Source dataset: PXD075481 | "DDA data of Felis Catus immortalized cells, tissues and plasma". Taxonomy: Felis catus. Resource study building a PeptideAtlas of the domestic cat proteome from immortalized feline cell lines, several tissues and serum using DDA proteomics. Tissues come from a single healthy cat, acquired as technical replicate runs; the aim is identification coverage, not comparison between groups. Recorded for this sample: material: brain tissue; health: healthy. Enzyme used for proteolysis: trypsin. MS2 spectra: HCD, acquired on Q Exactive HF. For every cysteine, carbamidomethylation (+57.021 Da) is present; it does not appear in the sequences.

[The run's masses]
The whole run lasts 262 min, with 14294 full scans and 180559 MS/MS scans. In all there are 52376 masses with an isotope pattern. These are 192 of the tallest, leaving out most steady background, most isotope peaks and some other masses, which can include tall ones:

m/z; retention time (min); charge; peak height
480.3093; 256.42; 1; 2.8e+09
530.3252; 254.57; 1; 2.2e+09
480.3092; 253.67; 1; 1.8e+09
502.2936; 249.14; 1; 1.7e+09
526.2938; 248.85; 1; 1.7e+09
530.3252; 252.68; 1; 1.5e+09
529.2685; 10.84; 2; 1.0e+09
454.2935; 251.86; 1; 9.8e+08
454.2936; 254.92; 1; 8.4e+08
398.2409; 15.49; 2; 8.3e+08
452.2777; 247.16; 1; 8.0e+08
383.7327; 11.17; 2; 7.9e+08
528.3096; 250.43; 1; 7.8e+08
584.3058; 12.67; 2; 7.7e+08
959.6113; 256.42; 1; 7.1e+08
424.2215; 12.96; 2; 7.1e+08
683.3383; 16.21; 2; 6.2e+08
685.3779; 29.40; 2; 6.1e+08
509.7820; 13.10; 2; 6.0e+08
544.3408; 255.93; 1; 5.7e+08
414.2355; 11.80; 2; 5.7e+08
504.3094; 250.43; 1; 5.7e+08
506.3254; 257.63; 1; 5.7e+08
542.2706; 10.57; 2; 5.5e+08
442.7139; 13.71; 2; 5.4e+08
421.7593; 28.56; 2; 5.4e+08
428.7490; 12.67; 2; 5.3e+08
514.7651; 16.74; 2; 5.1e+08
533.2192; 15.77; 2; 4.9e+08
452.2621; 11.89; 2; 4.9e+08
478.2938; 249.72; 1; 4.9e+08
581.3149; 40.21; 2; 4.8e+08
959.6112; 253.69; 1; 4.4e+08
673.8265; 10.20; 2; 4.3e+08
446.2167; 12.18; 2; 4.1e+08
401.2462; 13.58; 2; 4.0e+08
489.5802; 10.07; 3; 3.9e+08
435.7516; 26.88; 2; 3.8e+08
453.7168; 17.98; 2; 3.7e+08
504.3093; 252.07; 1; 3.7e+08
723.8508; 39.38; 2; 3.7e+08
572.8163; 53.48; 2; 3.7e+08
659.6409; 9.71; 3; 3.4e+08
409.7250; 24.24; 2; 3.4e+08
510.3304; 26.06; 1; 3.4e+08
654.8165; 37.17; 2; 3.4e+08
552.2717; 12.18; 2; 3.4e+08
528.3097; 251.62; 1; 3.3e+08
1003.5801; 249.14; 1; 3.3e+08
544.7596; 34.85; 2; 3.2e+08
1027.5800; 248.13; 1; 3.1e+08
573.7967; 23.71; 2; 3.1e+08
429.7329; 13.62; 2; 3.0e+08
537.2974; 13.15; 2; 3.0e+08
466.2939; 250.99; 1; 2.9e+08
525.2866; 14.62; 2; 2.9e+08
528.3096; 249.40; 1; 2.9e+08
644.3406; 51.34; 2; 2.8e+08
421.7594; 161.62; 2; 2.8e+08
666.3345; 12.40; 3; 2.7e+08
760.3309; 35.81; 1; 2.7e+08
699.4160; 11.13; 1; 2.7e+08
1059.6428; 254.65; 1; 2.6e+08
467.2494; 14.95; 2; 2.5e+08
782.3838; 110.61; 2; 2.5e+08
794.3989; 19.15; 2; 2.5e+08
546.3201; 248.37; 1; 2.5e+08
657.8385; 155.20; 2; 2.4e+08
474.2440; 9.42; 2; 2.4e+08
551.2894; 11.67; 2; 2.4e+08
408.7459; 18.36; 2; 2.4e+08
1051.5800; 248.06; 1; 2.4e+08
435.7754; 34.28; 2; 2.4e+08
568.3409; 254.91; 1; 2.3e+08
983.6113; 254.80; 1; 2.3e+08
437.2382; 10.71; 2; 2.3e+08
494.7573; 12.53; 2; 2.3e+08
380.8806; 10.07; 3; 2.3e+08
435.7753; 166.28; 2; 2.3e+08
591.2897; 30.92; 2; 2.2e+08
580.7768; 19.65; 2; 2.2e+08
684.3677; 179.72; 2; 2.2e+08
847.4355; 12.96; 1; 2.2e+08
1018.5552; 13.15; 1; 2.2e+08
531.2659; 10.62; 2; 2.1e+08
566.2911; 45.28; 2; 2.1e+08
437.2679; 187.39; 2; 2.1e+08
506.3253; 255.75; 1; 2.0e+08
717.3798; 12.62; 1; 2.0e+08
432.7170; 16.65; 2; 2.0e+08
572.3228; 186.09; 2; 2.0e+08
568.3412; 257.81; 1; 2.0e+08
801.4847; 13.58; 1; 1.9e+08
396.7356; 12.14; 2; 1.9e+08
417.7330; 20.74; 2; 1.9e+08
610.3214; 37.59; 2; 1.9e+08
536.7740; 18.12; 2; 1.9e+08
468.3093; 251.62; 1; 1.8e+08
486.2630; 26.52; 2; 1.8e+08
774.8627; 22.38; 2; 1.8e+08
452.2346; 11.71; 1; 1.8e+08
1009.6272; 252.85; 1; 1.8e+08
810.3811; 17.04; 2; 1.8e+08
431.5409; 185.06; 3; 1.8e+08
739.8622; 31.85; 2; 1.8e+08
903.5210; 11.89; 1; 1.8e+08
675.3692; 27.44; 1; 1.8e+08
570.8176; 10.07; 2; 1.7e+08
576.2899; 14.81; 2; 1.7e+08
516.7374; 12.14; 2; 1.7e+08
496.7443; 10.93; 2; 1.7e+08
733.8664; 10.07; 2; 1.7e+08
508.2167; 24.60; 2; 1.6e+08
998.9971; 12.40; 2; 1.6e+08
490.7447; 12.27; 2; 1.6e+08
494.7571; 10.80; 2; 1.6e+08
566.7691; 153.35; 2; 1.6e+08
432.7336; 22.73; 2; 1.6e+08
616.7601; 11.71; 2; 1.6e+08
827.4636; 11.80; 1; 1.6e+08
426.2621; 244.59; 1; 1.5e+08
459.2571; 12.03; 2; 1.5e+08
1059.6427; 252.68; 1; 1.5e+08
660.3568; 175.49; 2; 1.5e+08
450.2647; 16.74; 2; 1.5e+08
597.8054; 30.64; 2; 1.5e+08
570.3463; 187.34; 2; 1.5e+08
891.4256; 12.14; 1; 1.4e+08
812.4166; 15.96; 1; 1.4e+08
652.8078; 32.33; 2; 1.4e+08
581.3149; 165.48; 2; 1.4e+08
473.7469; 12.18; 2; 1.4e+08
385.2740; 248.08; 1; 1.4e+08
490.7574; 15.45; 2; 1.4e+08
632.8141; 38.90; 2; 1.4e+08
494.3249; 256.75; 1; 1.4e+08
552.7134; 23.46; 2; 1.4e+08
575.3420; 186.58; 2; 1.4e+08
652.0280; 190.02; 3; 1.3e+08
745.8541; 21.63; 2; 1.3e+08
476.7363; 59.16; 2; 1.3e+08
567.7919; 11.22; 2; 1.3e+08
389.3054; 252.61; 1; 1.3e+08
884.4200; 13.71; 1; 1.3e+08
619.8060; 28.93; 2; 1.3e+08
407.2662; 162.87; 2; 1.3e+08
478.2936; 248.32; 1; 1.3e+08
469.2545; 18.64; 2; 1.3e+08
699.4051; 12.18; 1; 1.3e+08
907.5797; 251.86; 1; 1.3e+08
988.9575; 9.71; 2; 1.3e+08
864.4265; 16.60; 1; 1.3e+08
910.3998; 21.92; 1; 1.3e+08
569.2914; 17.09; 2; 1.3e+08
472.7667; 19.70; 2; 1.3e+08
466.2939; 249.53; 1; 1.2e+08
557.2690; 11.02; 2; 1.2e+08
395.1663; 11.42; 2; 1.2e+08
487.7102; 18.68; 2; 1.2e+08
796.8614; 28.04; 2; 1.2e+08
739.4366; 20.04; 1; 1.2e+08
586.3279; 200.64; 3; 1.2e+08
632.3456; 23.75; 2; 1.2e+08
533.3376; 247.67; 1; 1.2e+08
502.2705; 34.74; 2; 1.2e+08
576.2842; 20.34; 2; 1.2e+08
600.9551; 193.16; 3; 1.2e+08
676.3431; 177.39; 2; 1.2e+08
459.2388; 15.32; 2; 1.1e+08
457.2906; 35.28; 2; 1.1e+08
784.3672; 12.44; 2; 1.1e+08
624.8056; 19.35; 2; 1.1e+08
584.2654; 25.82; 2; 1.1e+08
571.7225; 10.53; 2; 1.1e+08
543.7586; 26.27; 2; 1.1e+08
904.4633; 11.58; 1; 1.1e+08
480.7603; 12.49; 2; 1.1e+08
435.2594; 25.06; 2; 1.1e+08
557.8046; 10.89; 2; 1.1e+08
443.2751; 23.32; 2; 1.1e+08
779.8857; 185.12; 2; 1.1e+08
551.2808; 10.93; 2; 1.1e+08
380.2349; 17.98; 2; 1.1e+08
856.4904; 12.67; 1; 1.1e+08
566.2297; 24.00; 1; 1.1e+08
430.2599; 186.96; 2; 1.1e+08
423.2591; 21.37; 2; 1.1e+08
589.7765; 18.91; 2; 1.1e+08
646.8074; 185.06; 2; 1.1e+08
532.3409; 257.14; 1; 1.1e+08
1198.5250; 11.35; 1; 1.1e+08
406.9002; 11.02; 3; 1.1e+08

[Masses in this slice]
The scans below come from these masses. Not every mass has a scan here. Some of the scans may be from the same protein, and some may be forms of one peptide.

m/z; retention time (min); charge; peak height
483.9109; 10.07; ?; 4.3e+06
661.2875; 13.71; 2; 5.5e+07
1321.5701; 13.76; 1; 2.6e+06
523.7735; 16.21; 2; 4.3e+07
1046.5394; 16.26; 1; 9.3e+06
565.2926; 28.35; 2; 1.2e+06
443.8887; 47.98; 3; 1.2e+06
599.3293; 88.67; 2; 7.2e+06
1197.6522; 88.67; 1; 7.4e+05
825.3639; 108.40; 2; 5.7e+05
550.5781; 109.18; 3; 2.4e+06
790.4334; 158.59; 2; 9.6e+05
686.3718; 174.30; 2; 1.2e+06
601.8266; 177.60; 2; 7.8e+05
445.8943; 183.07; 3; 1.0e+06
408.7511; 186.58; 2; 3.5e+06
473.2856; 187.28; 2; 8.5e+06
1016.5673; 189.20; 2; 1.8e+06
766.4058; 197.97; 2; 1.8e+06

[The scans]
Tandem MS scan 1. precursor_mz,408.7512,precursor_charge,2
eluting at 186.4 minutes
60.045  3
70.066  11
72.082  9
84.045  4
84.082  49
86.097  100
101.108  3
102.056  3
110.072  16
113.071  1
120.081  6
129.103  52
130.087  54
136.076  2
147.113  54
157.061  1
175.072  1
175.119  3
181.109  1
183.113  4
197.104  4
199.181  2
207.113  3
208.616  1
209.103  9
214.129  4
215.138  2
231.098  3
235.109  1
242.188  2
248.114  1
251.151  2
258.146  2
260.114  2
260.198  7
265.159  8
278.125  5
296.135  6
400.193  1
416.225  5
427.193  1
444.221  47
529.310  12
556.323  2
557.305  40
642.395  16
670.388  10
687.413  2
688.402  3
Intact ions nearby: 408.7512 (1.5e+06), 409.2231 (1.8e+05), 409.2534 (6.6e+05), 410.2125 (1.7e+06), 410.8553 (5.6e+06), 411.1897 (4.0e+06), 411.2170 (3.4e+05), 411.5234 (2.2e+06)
Ions assigned:
147.11	y1 +K
260.20	y2 +L
214.13	b2 +GR
444.22	b4 +TE
557.31	b5 +L
670.39	b6 +L
129.10	y1-H2O
130.09	y1-NH3
242.19	y2-H2O
197.10	b2-NH3
427.19	b4-NH3
416.23	a4
529.31	a5
642.40	a6
231.10	internal TE
84.05	imm E-H2O
84.08	imm K-NH3
86.10	imm L/I
101.11	imm K
102.06	imm E
First choice: GRTELLK - 75%; alternatively GRTEILK - 20%
Mass alone cannot separate the I and L versions.
From: Myelin-oligodendrocyte glycoprotein (MOG, A0ABI7XNG2)

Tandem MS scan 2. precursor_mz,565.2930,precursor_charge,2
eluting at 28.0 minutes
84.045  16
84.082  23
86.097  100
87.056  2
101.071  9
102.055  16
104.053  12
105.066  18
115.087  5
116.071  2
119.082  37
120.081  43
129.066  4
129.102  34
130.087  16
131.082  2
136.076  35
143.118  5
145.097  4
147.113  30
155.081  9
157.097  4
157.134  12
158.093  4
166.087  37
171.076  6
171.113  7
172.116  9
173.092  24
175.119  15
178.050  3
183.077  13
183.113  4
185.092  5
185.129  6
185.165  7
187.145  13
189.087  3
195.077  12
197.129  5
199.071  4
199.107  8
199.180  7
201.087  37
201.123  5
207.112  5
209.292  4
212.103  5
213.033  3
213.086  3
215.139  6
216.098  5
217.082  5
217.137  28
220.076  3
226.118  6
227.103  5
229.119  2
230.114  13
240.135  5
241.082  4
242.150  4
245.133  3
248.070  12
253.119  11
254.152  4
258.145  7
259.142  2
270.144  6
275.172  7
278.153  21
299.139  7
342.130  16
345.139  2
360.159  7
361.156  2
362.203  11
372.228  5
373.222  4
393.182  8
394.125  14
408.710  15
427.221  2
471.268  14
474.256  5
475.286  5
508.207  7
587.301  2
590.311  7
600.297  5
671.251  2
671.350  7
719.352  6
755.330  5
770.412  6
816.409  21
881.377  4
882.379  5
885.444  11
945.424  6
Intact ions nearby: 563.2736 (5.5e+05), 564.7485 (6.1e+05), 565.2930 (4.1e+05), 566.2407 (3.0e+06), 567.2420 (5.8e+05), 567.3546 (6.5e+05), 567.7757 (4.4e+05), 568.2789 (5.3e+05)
Ions assigned:
147.11	y1 +K
275.17	y2 +Q
362.20	y3 +S
475.29	y4 +L
590.31	y5 +D
719.35	y6 +E
816.41	y7 +P
408.71	y7^2
201.09	b2 +EA
129.10	y1-H2O
130.09	y1-NH3
258.15	y2-NH3
183.08	b2-H2O
102.06	a1
173.09	a2
342.13	internal PED
84.05	imm E-H2O
84.08	imm K-NH3
86.10	imm L/I
101.07	imm Q
First choice: EAIPEDLSQK - 99%
From: Holocarboxylase synthetase (HLCS, A0ABI7YKU4)

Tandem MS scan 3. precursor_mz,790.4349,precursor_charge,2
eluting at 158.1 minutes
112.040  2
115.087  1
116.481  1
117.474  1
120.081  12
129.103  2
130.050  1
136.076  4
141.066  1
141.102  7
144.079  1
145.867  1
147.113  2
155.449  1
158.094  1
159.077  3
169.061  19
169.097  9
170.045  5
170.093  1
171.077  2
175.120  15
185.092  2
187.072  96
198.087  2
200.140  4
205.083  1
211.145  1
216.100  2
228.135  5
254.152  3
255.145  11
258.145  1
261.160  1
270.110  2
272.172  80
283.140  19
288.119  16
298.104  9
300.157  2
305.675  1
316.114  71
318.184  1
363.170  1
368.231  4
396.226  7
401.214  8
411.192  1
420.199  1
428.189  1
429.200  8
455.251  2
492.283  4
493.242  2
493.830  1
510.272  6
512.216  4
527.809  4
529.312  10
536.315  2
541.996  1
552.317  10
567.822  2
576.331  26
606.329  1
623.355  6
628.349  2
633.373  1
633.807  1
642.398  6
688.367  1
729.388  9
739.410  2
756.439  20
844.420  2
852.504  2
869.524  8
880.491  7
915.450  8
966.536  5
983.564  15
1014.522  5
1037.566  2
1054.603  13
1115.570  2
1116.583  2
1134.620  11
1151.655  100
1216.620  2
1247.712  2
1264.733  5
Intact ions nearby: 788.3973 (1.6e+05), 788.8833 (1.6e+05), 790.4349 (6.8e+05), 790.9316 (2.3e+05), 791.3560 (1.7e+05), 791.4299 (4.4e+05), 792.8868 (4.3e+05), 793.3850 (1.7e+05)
Ions assigned:
175.12	y1 +R
272.17	y2 +P
401.21	y3 +E
529.31	y4 +K
642.40	y5 +I
756.44	y6 +N
869.52	y7 +I
983.56	y8 +N
492.28	y8^2
1054.60	y9 +A
527.81	y9^2
1151.66	y10 +P
576.33	y10^2
1264.73	y11 +L
130.05	b1 +(+42.01)-S
187.07	b2 +G
316.11	b3 +E
429.20	b4 +L
158.09	y1-NH3
255.15	y2-NH3
739.41	y6-NH3
852.50	y7-NH3
966.54	y8-NH3
1037.57	y9-NH3
1134.62	y10-NH3
567.82	y10-NH3^2
1247.71	y11-NH3
169.06	b2-H2O
298.10	b3-H2O
411.19	b4-H2O
159.08	a2
288.12	a3
141.10	internal PA-CO
169.10	internal PA
200.14	internal NI-CO
211.15	internal LP
228.14	internal NI
258.15	internal KE
283.14	internal PAN
300.16	internal GEL
396.23	internal LPAN
510.27	internal PANIN
623.36	internal PANINI
First choice: (+42.01)-SGELPANINIKEPR - 99%
From: Sidoreflexin (SFXN1, A0ABI7ZQY0)

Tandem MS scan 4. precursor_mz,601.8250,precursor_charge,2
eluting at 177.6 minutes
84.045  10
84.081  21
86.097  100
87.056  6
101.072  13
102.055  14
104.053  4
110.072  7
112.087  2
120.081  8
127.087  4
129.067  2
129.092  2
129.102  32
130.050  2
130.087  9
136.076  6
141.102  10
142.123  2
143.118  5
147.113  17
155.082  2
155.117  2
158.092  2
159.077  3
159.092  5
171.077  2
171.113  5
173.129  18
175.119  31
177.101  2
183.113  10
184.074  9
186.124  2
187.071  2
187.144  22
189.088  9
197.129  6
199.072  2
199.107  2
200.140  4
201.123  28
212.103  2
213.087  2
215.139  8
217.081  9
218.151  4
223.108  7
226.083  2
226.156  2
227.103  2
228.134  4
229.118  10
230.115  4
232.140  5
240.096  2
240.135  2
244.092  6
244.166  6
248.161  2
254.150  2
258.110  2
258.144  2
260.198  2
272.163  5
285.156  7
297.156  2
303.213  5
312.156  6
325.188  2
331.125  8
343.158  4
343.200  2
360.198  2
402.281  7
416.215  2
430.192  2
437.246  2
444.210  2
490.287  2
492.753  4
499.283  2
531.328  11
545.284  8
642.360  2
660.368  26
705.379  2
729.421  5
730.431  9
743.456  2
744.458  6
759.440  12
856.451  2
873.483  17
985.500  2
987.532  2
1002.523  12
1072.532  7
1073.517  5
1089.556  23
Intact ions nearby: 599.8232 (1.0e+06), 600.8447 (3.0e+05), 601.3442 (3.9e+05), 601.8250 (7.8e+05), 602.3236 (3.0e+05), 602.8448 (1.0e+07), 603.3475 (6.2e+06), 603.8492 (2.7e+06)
Ions assigned:
175.12	y1 +R
303.21	y2 +K
402.28	y3 +V
531.33	y4 +E
660.37	y5 +E
759.44	y6 +V
873.48	y7 +N
437.25	y7^2
1002.52	y8 +E
1089.56	y9 +S
545.28	y9^2
201.12	b2 +IS
444.21	b4 +EN
158.09	y1-NH3
642.36	y5-H2O
856.45	y7-NH3
985.50	y8-NH3
492.75	y8-H2O^2
1072.53	y9-NH3
183.11	b2-H2O
312.16	b3-H2O
173.13	a2
416.22	a4
189.09	internal SE-CO
199.07	internal SE-H2O
217.08	internal SE
226.08	internal EN-H2O
229.12	internal VE
244.09	internal EN
331.13	internal SEN
430.19	internal SENV
84.05	imm E-H2O
84.08	imm K-NH3
86.10	imm L/I
87.06	imm N
102.06	imm E
112.09	imm R-NH3
First choice: ISENVEEVKR - 99%
From: Syntaxin-1A (STX1A, A0ABI8A742)

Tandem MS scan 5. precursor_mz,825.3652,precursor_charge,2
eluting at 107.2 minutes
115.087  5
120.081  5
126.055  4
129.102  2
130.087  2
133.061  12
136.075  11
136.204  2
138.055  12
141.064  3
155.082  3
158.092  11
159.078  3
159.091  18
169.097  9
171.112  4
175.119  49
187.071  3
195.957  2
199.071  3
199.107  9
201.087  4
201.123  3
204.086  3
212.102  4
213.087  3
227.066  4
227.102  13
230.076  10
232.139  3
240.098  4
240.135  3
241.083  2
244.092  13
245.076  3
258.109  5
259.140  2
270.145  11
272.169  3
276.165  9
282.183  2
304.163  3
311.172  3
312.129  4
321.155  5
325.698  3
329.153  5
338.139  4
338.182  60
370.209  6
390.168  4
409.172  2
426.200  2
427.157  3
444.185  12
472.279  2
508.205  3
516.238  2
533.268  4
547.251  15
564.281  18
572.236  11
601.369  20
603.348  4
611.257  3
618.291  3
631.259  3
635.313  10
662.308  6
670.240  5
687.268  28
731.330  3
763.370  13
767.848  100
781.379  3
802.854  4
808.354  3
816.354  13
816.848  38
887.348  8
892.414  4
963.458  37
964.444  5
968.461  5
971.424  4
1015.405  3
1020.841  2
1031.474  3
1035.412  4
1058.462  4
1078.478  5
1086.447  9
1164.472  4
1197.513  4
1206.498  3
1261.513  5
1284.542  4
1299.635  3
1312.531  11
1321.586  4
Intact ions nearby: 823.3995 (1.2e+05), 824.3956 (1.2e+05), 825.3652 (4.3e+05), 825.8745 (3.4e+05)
Ions assigned:
175.12	y1 +R
338.18	y2 +Y
564.28	y4 +PE
635.31	y5 +A
763.37	y6 +Q
892.41	y7 +E
963.46	y8 +A
1078.48	y9 +D
1321.59	y11 +DQ
767.85	y13^2 +GR
329.15	b3 +N(+0.98)GR
444.19	b4 +D
572.24	b5 +Q
687.27	b6 +D
887.35	b8 +AE
1015.41	b9 +Q
508.21	b9^2
1086.45	b10 +A
1312.53	b12 +PE
158.09	y1-NH3
321.16	y2-NH3
547.25	y4-NH3
618.29	y5-NH3
312.13	b3-NH3
427.16	b4-NH3
670.24	b6-NH3
1284.54	a12
816.35	p-H2O^2
816.85	p-NH3^2
159.08	internal DA-CO
169.10	internal AP
187.07	internal DA
199.11	internal PE-CO
201.09	internal AE
227.10	internal PE
240.10	internal EQ-H2O
244.09	internal DQ
258.11	internal EQ
390.17	internal PEY
426.20	internal EQAP
136.08	imm Y
First choice: N(+0.98)GRDQDAEQAPEYR - 99%
From: Myelin-oligodendrocyte glycoprotein (MOG, A0ABI7XNG2)

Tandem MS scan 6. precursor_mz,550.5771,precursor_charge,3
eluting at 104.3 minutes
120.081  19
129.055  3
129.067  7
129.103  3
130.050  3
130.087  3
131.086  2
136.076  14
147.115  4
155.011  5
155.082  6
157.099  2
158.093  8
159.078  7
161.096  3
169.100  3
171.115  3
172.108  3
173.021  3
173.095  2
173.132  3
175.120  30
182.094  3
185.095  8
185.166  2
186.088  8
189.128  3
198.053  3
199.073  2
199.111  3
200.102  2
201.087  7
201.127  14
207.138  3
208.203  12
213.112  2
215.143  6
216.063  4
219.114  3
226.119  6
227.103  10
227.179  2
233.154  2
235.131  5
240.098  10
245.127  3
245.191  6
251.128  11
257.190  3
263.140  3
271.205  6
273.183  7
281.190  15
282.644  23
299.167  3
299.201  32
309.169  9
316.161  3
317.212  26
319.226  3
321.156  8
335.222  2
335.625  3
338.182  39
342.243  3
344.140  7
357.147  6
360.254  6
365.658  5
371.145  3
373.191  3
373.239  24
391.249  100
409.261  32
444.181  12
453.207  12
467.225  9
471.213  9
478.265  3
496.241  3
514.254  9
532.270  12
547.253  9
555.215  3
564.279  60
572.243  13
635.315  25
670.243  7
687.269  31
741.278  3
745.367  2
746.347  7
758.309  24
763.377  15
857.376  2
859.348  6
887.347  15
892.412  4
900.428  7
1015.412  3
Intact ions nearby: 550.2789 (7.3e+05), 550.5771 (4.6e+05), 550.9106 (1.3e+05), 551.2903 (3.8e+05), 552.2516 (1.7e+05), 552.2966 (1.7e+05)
The same neutral mass as scan 5, in a different charge state, but 3 min earlier. Shared peaks include scan 5's b8, b9, y1, y2, y4, y5, y6 and y7.
Ions assigned:
175.12	y1 +R
338.18	y2 +Y
467.23	y3 +E
564.28	y4 +P
282.64	y4^2
635.32	y5 +A
763.38	y6 +Q
892.41	y7 +E
444.18	b4
572.24	b5 +Q
687.27	b6 +D
344.14	b6^2
758.31	b7 +A
887.35	b8 +E
1015.41	b9 +Q
158.09	y1-NH3
321.16	y2-NH3
547.25	y4-NH3
745.37	y6-H2O
746.35	y6-NH3
373.19	y6-H2O^2
555.22	b5-NH3
670.24	b6-NH3
335.63	b6-NH3^2
741.28	b7-NH3
371.15	b7-NH3^2
136.08	imm Y
First choice: N(+0.98)GRDQDAEQAPEYR - 80%; alternatively NGRDQ(+0.98)DAEQAPEYR - 10%
Localization is not certain.
From: Myelin-oligodendrocyte glycoprotein (MOG, A0ABI7XNG2)

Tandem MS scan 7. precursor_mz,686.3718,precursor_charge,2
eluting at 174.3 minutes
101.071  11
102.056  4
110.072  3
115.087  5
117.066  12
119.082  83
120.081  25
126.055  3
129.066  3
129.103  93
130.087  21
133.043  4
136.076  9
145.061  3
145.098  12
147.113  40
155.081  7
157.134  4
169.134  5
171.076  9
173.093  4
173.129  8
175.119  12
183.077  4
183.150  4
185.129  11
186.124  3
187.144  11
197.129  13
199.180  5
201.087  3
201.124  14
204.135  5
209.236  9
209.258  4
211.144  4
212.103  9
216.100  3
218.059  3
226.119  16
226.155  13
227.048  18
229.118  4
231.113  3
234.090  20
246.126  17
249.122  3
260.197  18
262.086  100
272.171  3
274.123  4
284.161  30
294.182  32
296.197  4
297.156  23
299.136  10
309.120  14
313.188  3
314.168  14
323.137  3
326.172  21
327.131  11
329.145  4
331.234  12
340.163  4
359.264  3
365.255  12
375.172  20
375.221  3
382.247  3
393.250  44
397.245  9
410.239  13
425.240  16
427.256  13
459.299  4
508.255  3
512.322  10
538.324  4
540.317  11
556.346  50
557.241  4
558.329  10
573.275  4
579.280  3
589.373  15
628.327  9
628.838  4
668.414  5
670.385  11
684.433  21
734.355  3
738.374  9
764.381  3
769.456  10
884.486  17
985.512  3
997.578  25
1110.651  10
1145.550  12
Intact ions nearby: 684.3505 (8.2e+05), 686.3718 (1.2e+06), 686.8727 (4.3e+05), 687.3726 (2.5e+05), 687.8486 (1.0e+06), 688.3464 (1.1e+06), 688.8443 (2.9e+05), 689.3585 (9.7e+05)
Ions assigned:
147.11	y1 +K
260.20	y2 +L
331.23	y3 +A
556.35	y5 +PQ
670.39	y6 +N
769.46	y7 +V
884.49	y8 +D
997.58	y9 +L
1110.65	y10 +I
262.09	b2 +TC
375.17	b3 +I
129.10	y1-H2O
130.09	y1-NH3
234.09	a2
297.16	internal PQA
313.19	internal QAL
329.15	internal DVN
340.16	internal NPQ
410.24	internal PQAL
101.07	imm Q
133.04	imm C(cam)
First choice: TCILDVNPQALK - 99%
From: Membrane palmitoylated protein 6 (PALS2, A0ABI7XUD3)

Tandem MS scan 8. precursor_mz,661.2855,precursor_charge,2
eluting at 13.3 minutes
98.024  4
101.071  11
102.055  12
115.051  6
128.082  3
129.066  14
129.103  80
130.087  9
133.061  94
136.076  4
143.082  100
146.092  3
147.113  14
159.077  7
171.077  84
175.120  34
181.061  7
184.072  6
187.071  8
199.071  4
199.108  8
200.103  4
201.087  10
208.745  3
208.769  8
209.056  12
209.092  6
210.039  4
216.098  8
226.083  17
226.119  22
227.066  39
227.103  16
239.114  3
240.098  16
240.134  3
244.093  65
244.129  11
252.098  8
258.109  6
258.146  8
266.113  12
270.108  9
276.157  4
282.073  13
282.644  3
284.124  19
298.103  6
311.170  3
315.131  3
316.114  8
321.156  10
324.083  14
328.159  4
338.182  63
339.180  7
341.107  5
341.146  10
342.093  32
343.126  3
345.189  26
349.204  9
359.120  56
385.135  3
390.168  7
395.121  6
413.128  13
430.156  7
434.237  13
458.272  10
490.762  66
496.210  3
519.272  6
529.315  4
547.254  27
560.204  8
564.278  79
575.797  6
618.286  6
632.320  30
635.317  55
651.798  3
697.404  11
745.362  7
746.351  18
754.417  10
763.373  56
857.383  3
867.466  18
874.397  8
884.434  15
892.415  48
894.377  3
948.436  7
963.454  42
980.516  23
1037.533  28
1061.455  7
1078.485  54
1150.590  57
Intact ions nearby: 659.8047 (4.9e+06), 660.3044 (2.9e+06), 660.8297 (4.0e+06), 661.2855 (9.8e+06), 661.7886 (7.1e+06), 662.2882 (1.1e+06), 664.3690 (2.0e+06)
Relative to scan 5, the neutral mass is about 328.16 Da lighter. Shared peaks include scan 5's y1, y2, y4, y5, y6, y7, y8 and y9.
Ions assigned:
175.12	y1 +R
338.18	y2 +Y
564.28	y4 +PE
635.32	y5 +A
763.37	y6 +Q
892.42	y7 +E
963.45	y8 +A
1078.49	y9 +D
244.09	b2 +DQ
359.12	b3 +D
430.16	b4 +A
321.16	y2-NH3
547.25	y4-NH3
618.29	y5-NH3
745.36	y6-H2O
746.35	y6-NH3
1061.46	y9-NH3
226.08	b2-H2O
227.07	b2-NH3
341.11	b3-H2O
342.09	b3-NH3
413.13	b4-NH3
216.10	a2
159.08	internal DA-CO
187.07	internal DA
199.11	internal PE-CO
200.10	internal QA
201.09	internal AE
209.09	internal PE-H2O
227.10	internal PE
240.10	internal EQ-H2O
258.11	internal EQ
298.10	internal DAE-H2O
315.13	internal QDA
316.11	internal DAE
390.17	internal PEY
101.07	imm Q
102.06	imm E
136.08	imm Y
First choice: DQDAEQAPEYR - 99%
From: Myelin-oligodendrocyte glycoprotein (MOG, A0ABI7XNG2)

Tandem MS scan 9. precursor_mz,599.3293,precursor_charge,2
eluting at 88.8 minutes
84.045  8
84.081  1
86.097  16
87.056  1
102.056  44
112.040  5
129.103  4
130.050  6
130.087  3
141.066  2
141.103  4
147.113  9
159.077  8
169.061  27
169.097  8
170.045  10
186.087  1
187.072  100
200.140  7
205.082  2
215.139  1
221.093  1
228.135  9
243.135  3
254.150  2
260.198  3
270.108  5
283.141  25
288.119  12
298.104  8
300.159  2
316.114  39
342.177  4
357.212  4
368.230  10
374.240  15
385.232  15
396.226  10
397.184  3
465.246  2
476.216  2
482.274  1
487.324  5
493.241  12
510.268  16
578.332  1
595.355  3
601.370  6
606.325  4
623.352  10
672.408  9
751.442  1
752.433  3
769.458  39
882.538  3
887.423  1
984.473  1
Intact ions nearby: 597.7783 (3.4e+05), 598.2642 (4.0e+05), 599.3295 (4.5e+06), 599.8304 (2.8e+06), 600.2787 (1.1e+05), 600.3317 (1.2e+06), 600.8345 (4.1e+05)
Against scan 3, this peptide measures about 382.21 Da lighter. Shared peaks include that scan's b1, b2 and b3. Shifted by that mass, divided by the ion's charge: that scan's y7 to 487.32 (y4 here), y10 to 769.46 (y7 here), y10^2 to 385.23 (y7^2 here), y11 to 882.54 (y8 here).
Ions assigned:
147.11	y1 +K
260.20	y2 +I
374.24	y3 +N
487.32	y4 +I
601.37	y5 +N
672.41	y6 +A
769.46	y7 +P
385.23	y7^2
882.54	y8 +L
130.05	b1 +(+42.01)-S
187.07	b2 +G
316.11	b3 +E
129.10	y1-H2O
130.09	y1-NH3
357.21	y3-NH3
752.43	y7-NH3
169.06	b2-H2O
298.10	b3-H2O
102.06	a1
159.08	a2
288.12	a3
141.10	internal PA-CO
169.10	internal PA
186.09	internal AN
200.14	internal NI-CO
215.14	internal EL-CO
228.14	internal NI
243.14	internal EL
283.14	internal PAN
342.18	internal NIN
396.23	internal LPAN
510.27	internal PANIN
623.35	internal PANINI
84.05	imm E-H2O
84.08	imm K-NH3
86.10	imm L/I
87.06	imm N
First choice: (+42.01)-SGELPANINIK - 99%
From: Sidoreflexin (SFXN1, A0ABI7ZQY0)

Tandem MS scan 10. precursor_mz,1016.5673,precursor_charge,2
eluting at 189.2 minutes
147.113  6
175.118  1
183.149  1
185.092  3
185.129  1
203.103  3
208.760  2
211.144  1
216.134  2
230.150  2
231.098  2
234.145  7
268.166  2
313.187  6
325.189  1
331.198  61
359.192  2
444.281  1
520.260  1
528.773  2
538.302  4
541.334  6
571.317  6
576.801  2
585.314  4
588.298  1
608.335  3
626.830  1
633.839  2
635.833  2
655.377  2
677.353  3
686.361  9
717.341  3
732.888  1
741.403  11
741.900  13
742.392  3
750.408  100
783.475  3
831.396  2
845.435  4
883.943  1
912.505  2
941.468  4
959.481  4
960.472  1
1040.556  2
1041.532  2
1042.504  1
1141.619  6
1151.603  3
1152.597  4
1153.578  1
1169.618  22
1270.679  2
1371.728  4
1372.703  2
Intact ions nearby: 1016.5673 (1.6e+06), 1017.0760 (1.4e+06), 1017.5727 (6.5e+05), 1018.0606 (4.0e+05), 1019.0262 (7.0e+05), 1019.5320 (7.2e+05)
Ions assigned: nothing assigned
First choice: no peptide assigned

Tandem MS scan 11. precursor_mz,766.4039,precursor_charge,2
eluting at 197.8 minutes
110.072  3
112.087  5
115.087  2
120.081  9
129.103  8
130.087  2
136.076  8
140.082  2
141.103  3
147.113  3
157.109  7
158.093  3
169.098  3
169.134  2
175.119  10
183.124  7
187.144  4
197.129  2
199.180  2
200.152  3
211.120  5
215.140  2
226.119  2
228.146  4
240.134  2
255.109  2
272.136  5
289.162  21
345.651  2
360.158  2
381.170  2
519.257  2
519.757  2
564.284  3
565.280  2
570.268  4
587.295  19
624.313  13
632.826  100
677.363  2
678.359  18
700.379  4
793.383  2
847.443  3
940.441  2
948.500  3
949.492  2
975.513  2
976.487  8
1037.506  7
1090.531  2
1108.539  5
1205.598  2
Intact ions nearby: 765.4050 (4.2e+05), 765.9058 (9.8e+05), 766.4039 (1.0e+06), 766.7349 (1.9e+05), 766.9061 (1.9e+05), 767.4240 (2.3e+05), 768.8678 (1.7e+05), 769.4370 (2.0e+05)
Ions assigned: nothing assigned
First choice: unidentified

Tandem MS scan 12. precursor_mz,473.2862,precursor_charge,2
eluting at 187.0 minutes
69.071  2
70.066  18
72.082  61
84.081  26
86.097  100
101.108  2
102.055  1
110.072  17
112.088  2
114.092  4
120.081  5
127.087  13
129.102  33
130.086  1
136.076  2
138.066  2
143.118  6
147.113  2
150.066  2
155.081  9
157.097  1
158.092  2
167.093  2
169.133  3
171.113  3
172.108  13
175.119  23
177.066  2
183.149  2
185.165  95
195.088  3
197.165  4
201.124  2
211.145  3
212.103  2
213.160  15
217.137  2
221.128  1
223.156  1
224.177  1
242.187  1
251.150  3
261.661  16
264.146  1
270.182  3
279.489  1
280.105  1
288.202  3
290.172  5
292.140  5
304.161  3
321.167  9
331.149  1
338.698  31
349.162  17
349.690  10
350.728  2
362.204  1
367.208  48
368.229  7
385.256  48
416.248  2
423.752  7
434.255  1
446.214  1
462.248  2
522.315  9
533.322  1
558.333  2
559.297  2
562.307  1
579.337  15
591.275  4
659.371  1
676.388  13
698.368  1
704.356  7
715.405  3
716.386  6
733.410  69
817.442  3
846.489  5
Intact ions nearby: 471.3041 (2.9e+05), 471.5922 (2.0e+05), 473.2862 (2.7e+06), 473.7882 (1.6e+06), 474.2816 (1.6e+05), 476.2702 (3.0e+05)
Ions assigned:
175.12	y1 +R
288.20	y2 +I
385.26	y3 +P
522.32	y4 +H
261.66	y4^2
579.34	y5 +G
290.17	y5^2
676.39	y6 +P
338.70	y6^2
733.41	y7 +G
367.21	y7^2
846.49	y8 +I
423.75	y8^2
213.16	b2 +VI
270.18	b3 +G
158.09	y1-NH3
368.23	y3-NH3
562.31	y5-NH3
716.39	y7-NH3
185.17	a2
242.19	a3
127.09	internal GP-CO
143.12	internal IG-CO
155.08	internal GP
167.09	internal GH-CO
171.11	internal IG
183.15	internal PI-CO
195.09	internal GH
211.15	internal PI
212.10	internal GPG
292.14	internal PGH
349.16	internal GPGH
70.07	imm P
72.08	imm V
86.10	imm L/I
110.07	imm H
112.09	imm R-NH3
First choice: VIGPGHPIR - 99%
From: Myelin-oligodendrocyte glycoprotein (MOG, A0ABI7XNG2)

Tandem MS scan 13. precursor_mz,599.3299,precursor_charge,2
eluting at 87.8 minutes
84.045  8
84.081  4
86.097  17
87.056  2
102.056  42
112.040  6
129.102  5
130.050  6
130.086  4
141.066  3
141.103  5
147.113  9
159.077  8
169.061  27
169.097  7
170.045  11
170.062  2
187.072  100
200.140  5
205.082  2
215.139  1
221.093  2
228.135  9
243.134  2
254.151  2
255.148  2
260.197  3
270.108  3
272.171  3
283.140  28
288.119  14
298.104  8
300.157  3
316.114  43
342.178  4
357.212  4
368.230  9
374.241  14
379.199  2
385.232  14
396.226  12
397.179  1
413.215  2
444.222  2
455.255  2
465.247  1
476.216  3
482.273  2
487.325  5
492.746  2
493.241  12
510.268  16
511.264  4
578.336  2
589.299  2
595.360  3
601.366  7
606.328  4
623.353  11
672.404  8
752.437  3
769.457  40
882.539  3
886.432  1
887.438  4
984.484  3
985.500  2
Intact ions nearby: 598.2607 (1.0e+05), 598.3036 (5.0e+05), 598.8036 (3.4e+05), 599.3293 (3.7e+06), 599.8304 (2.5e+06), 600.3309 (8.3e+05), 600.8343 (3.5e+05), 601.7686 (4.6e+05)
The same precursor as scan 9. Shared peaks include scan 9's y2, y3, y4, y5, y6, y7, y7^2 and y8.
Ions assigned:
147.11	y1 +K
260.20	y2 +I
374.24	y3 +N
487.33	y4 +I
601.37	y5 +N
672.40	y6 +A
769.46	y7 +P
385.23	y7^2
882.54	y8 +L
130.05	b1 +(+42.01)-S
187.07	b2 +G
316.11	b3 +E
129.10	y1-H2O
130.09	y1-NH3
357.21	y3-NH3
752.44	y7-NH3
169.06	b2-H2O
298.10	b3-H2O
102.06	a1
159.08	a2
288.12	a3
141.10	internal PA-CO
169.10	internal PA
200.14	internal NI-CO
215.14	internal EL-CO
228.14	internal NI
243.13	internal EL
283.14	internal PAN
300.16	internal GEL
342.18	internal NIN
396.23	internal LPAN
413.22	internal ANIN
510.27	internal PANIN
623.35	internal PANINI
84.05	imm E-H2O
84.08	imm K-NH3
86.10	imm L/I
87.06	imm N
170.06	b2-H2O iso1
First choice: (+42.01)-SGELPANINIK - 99%
From: Sidoreflexin (SFXN1, A0ABI7ZQY0)

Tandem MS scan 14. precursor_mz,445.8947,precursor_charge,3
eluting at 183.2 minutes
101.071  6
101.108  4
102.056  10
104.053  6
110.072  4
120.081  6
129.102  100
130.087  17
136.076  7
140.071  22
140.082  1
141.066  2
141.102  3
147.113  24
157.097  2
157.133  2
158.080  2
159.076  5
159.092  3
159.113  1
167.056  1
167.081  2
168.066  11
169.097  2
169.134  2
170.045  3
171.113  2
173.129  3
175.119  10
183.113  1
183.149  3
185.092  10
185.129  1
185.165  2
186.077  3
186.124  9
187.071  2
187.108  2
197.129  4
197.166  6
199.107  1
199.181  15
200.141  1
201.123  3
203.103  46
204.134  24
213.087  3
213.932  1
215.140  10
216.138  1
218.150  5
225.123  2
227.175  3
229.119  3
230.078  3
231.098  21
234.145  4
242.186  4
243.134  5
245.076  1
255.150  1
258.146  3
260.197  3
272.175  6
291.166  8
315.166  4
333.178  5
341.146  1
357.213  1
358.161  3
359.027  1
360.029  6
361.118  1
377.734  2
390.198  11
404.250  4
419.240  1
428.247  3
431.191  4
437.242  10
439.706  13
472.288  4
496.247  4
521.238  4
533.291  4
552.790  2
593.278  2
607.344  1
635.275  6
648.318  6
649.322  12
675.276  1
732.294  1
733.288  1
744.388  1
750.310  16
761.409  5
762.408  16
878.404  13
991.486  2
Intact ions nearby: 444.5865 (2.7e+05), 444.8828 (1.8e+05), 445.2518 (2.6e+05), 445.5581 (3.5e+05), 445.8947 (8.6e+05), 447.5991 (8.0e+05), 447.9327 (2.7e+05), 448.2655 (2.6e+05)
Ions assigned:
147.11	y1 +K
204.13	y2 +G
333.18	y3 +E
390.20	y4 +G
521.24	y5 +M
750.31	y7 +DN
878.40	y8 +K
439.71	y8^2
991.49	y9 +L
496.25	y9^2
552.79	y10^2 +L
231.10	b2 +TE
129.10	y1-H2O
130.09	y1-NH3
186.12	y2-H2O
187.11	y2-NH3
315.17	y3-H2O
732.29	y7-H2O
733.29	y7-NH3
431.19	y8-NH3^2
213.09	b2-H2O
203.10	a2
357.21	internal LKD
361.12	internal DNM
101.11	imm K
102.06	imm E
104.05	imm M
First choice: TELLKDNMGEGK as its M+1 isotope - 99%
From: Myelin-oligodendrocyte glycoprotein (MOG, A0ABI7XNG2)

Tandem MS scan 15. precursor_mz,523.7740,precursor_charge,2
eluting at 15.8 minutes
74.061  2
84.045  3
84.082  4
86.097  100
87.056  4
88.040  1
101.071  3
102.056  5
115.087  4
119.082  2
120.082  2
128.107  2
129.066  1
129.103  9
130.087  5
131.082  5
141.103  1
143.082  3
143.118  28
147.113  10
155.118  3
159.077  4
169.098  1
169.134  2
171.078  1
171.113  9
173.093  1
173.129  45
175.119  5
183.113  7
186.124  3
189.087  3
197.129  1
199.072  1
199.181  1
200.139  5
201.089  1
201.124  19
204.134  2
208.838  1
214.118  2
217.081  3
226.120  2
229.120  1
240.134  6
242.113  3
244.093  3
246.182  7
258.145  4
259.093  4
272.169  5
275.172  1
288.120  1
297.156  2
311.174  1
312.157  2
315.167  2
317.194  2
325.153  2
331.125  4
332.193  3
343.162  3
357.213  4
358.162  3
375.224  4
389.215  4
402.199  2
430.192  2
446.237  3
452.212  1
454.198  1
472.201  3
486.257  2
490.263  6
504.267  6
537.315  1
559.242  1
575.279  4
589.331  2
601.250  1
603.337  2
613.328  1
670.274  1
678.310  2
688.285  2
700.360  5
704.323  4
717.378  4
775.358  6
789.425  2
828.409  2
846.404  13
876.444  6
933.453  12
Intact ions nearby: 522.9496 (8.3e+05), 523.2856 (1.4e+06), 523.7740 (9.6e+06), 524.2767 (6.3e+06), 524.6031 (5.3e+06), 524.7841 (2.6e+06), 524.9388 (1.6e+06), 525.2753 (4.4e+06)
Against scan 4, the neutral mass is about 156.10 Da lighter. Recurring here: that scan's b2. Shifted by that mass: scan 4's y2 to 147.11 (y1 here), y3 to 246.18 (y2 here), y4 to 375.22 (y3 here), y5 to 504.27 (y4 here), y6 to 603.34 (y5 here).
Ions assigned:
147.11	y1 +K
246.18	y2 +V
375.22	y3 +E
504.27	y4 +E
603.34	y5 +V
717.38	y6 +N
933.45	y8 +SE
201.12	b2 +IS
129.10	y1-H2O
130.09	y1-NH3
357.21	y3-H2O
486.26	y4-H2O
828.41	y7-H2O
183.11	b2-H2O
312.16	b3-H2O
173.13	a2
186.12	internal NV-CO
189.09	internal SE-CO
199.07	internal SE-H2O
214.12	internal NV
217.08	internal SE
229.12	internal VE
244.09	internal EN
259.09	internal EE
325.15	internal ENV-H2O
331.13	internal SEN
343.16	internal ENV
358.16	internal VEE
430.19	internal SENV
472.20	internal ENVE
84.05	imm E-H2O
84.08	imm K-NH3
86.10	imm L/I
87.06	imm N
102.06	imm E
First choice: ISENVEEVK - 99%
From: Syntaxin-1A (STX1A, A0ABI8A742)

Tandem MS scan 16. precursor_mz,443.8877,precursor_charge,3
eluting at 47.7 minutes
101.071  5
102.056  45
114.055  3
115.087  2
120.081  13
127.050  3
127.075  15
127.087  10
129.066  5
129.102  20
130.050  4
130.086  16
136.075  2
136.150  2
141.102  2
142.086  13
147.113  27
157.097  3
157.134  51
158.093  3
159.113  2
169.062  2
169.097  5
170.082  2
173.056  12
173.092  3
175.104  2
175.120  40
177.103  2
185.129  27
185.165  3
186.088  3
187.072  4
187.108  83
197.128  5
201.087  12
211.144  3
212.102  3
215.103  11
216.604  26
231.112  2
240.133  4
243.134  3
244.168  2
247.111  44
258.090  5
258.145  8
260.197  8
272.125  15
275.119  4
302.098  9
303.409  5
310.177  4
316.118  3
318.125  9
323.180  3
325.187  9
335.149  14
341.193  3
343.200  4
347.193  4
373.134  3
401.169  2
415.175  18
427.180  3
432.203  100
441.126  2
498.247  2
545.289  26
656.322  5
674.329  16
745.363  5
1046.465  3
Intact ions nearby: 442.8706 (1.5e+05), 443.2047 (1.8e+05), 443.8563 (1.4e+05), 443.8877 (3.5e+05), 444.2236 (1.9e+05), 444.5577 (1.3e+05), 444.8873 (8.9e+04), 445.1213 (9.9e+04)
Ions assigned:
175.12	y1 +R
335.15	y2 +C
432.20	y3 +P
216.60	y3^2
545.29	y4 +L
674.33	y5 +E
745.36	y6 +A
1046.47	y9 +GDE
185.13	b2 +AL
656.32	b7
158.09	y1-NH3
318.13	y2-NH3
415.18	y3-NH3
157.13	a2
129.10	internal VG-CO
157.10	internal VG
173.06	internal GD
173.09	internal EA-CO
201.09	internal EA
211.14	internal LP
243.13	internal EL
258.09	internal PC
272.13	internal VGD
302.10	internal GDE
373.13	internal GDEA
401.17	internal VGDE
102.06	imm E
First choice: ALVGDEAELPCR - 99%
From: Myelin-oligodendrocyte glycoprotein (MOG, A0ABI7XNG2)

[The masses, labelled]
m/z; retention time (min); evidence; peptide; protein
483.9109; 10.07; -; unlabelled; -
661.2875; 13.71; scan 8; DQDAEQAPEYR; MOG
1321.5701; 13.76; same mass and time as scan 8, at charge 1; DQDAEQAPEYR; MOG
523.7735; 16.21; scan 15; ISENVEEVK; STX1A
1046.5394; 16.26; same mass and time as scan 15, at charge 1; ISENVEEVK; STX1A
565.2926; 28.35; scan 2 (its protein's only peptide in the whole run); EAIPEDLSQK; HLCS (rests on one peptide)
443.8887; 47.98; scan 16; ALVGDEAELPCR; MOG
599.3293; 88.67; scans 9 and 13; (+42.01)-SGELPANINIK; SFXN1
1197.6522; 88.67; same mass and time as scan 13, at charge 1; (+42.01)-SGELPANINIK; SFXN1
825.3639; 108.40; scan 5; N(+0.98)GRDQDAEQAPEYR; MOG
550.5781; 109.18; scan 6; N(+0.98)GRDQDAEQAPEYR (site uncertain); MOG
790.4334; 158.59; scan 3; (+42.01)-SGELPANINIKEPR; SFXN1
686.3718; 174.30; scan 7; TCILDVNPQALK; PALS2
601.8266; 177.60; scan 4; ISENVEEVKR; STX1A
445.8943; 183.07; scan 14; TELLKDNMGEGK as its M+1 isotope; MOG
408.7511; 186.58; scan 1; GRTELLK (I or L uncertain); MOG
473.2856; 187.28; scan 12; VIGPGHPIR; MOG
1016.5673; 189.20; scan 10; unlabelled; -
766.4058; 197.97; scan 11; unlabelled; -

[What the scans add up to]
- Scans 1, 5, 6, 8, 12, 14 and 16: 6 peptides of Myelin-oligodendrocyte glycoprotein (MOG, A0ABI7XNG2). These scans cover residues 32-52 and 80-107 of its 238 residues.
- Scans 3, 9 and 13: 2 peptides of Sidoreflexin (SFXN1, A0ABI7ZQY0). These scans cover residues 17-30 of its 337 residues.
- Scans 4 and 15: 2 peptides of Syntaxin-1A (STX1A, A0ABI8A742). These scans cover residues 47-56 of its 334 residues.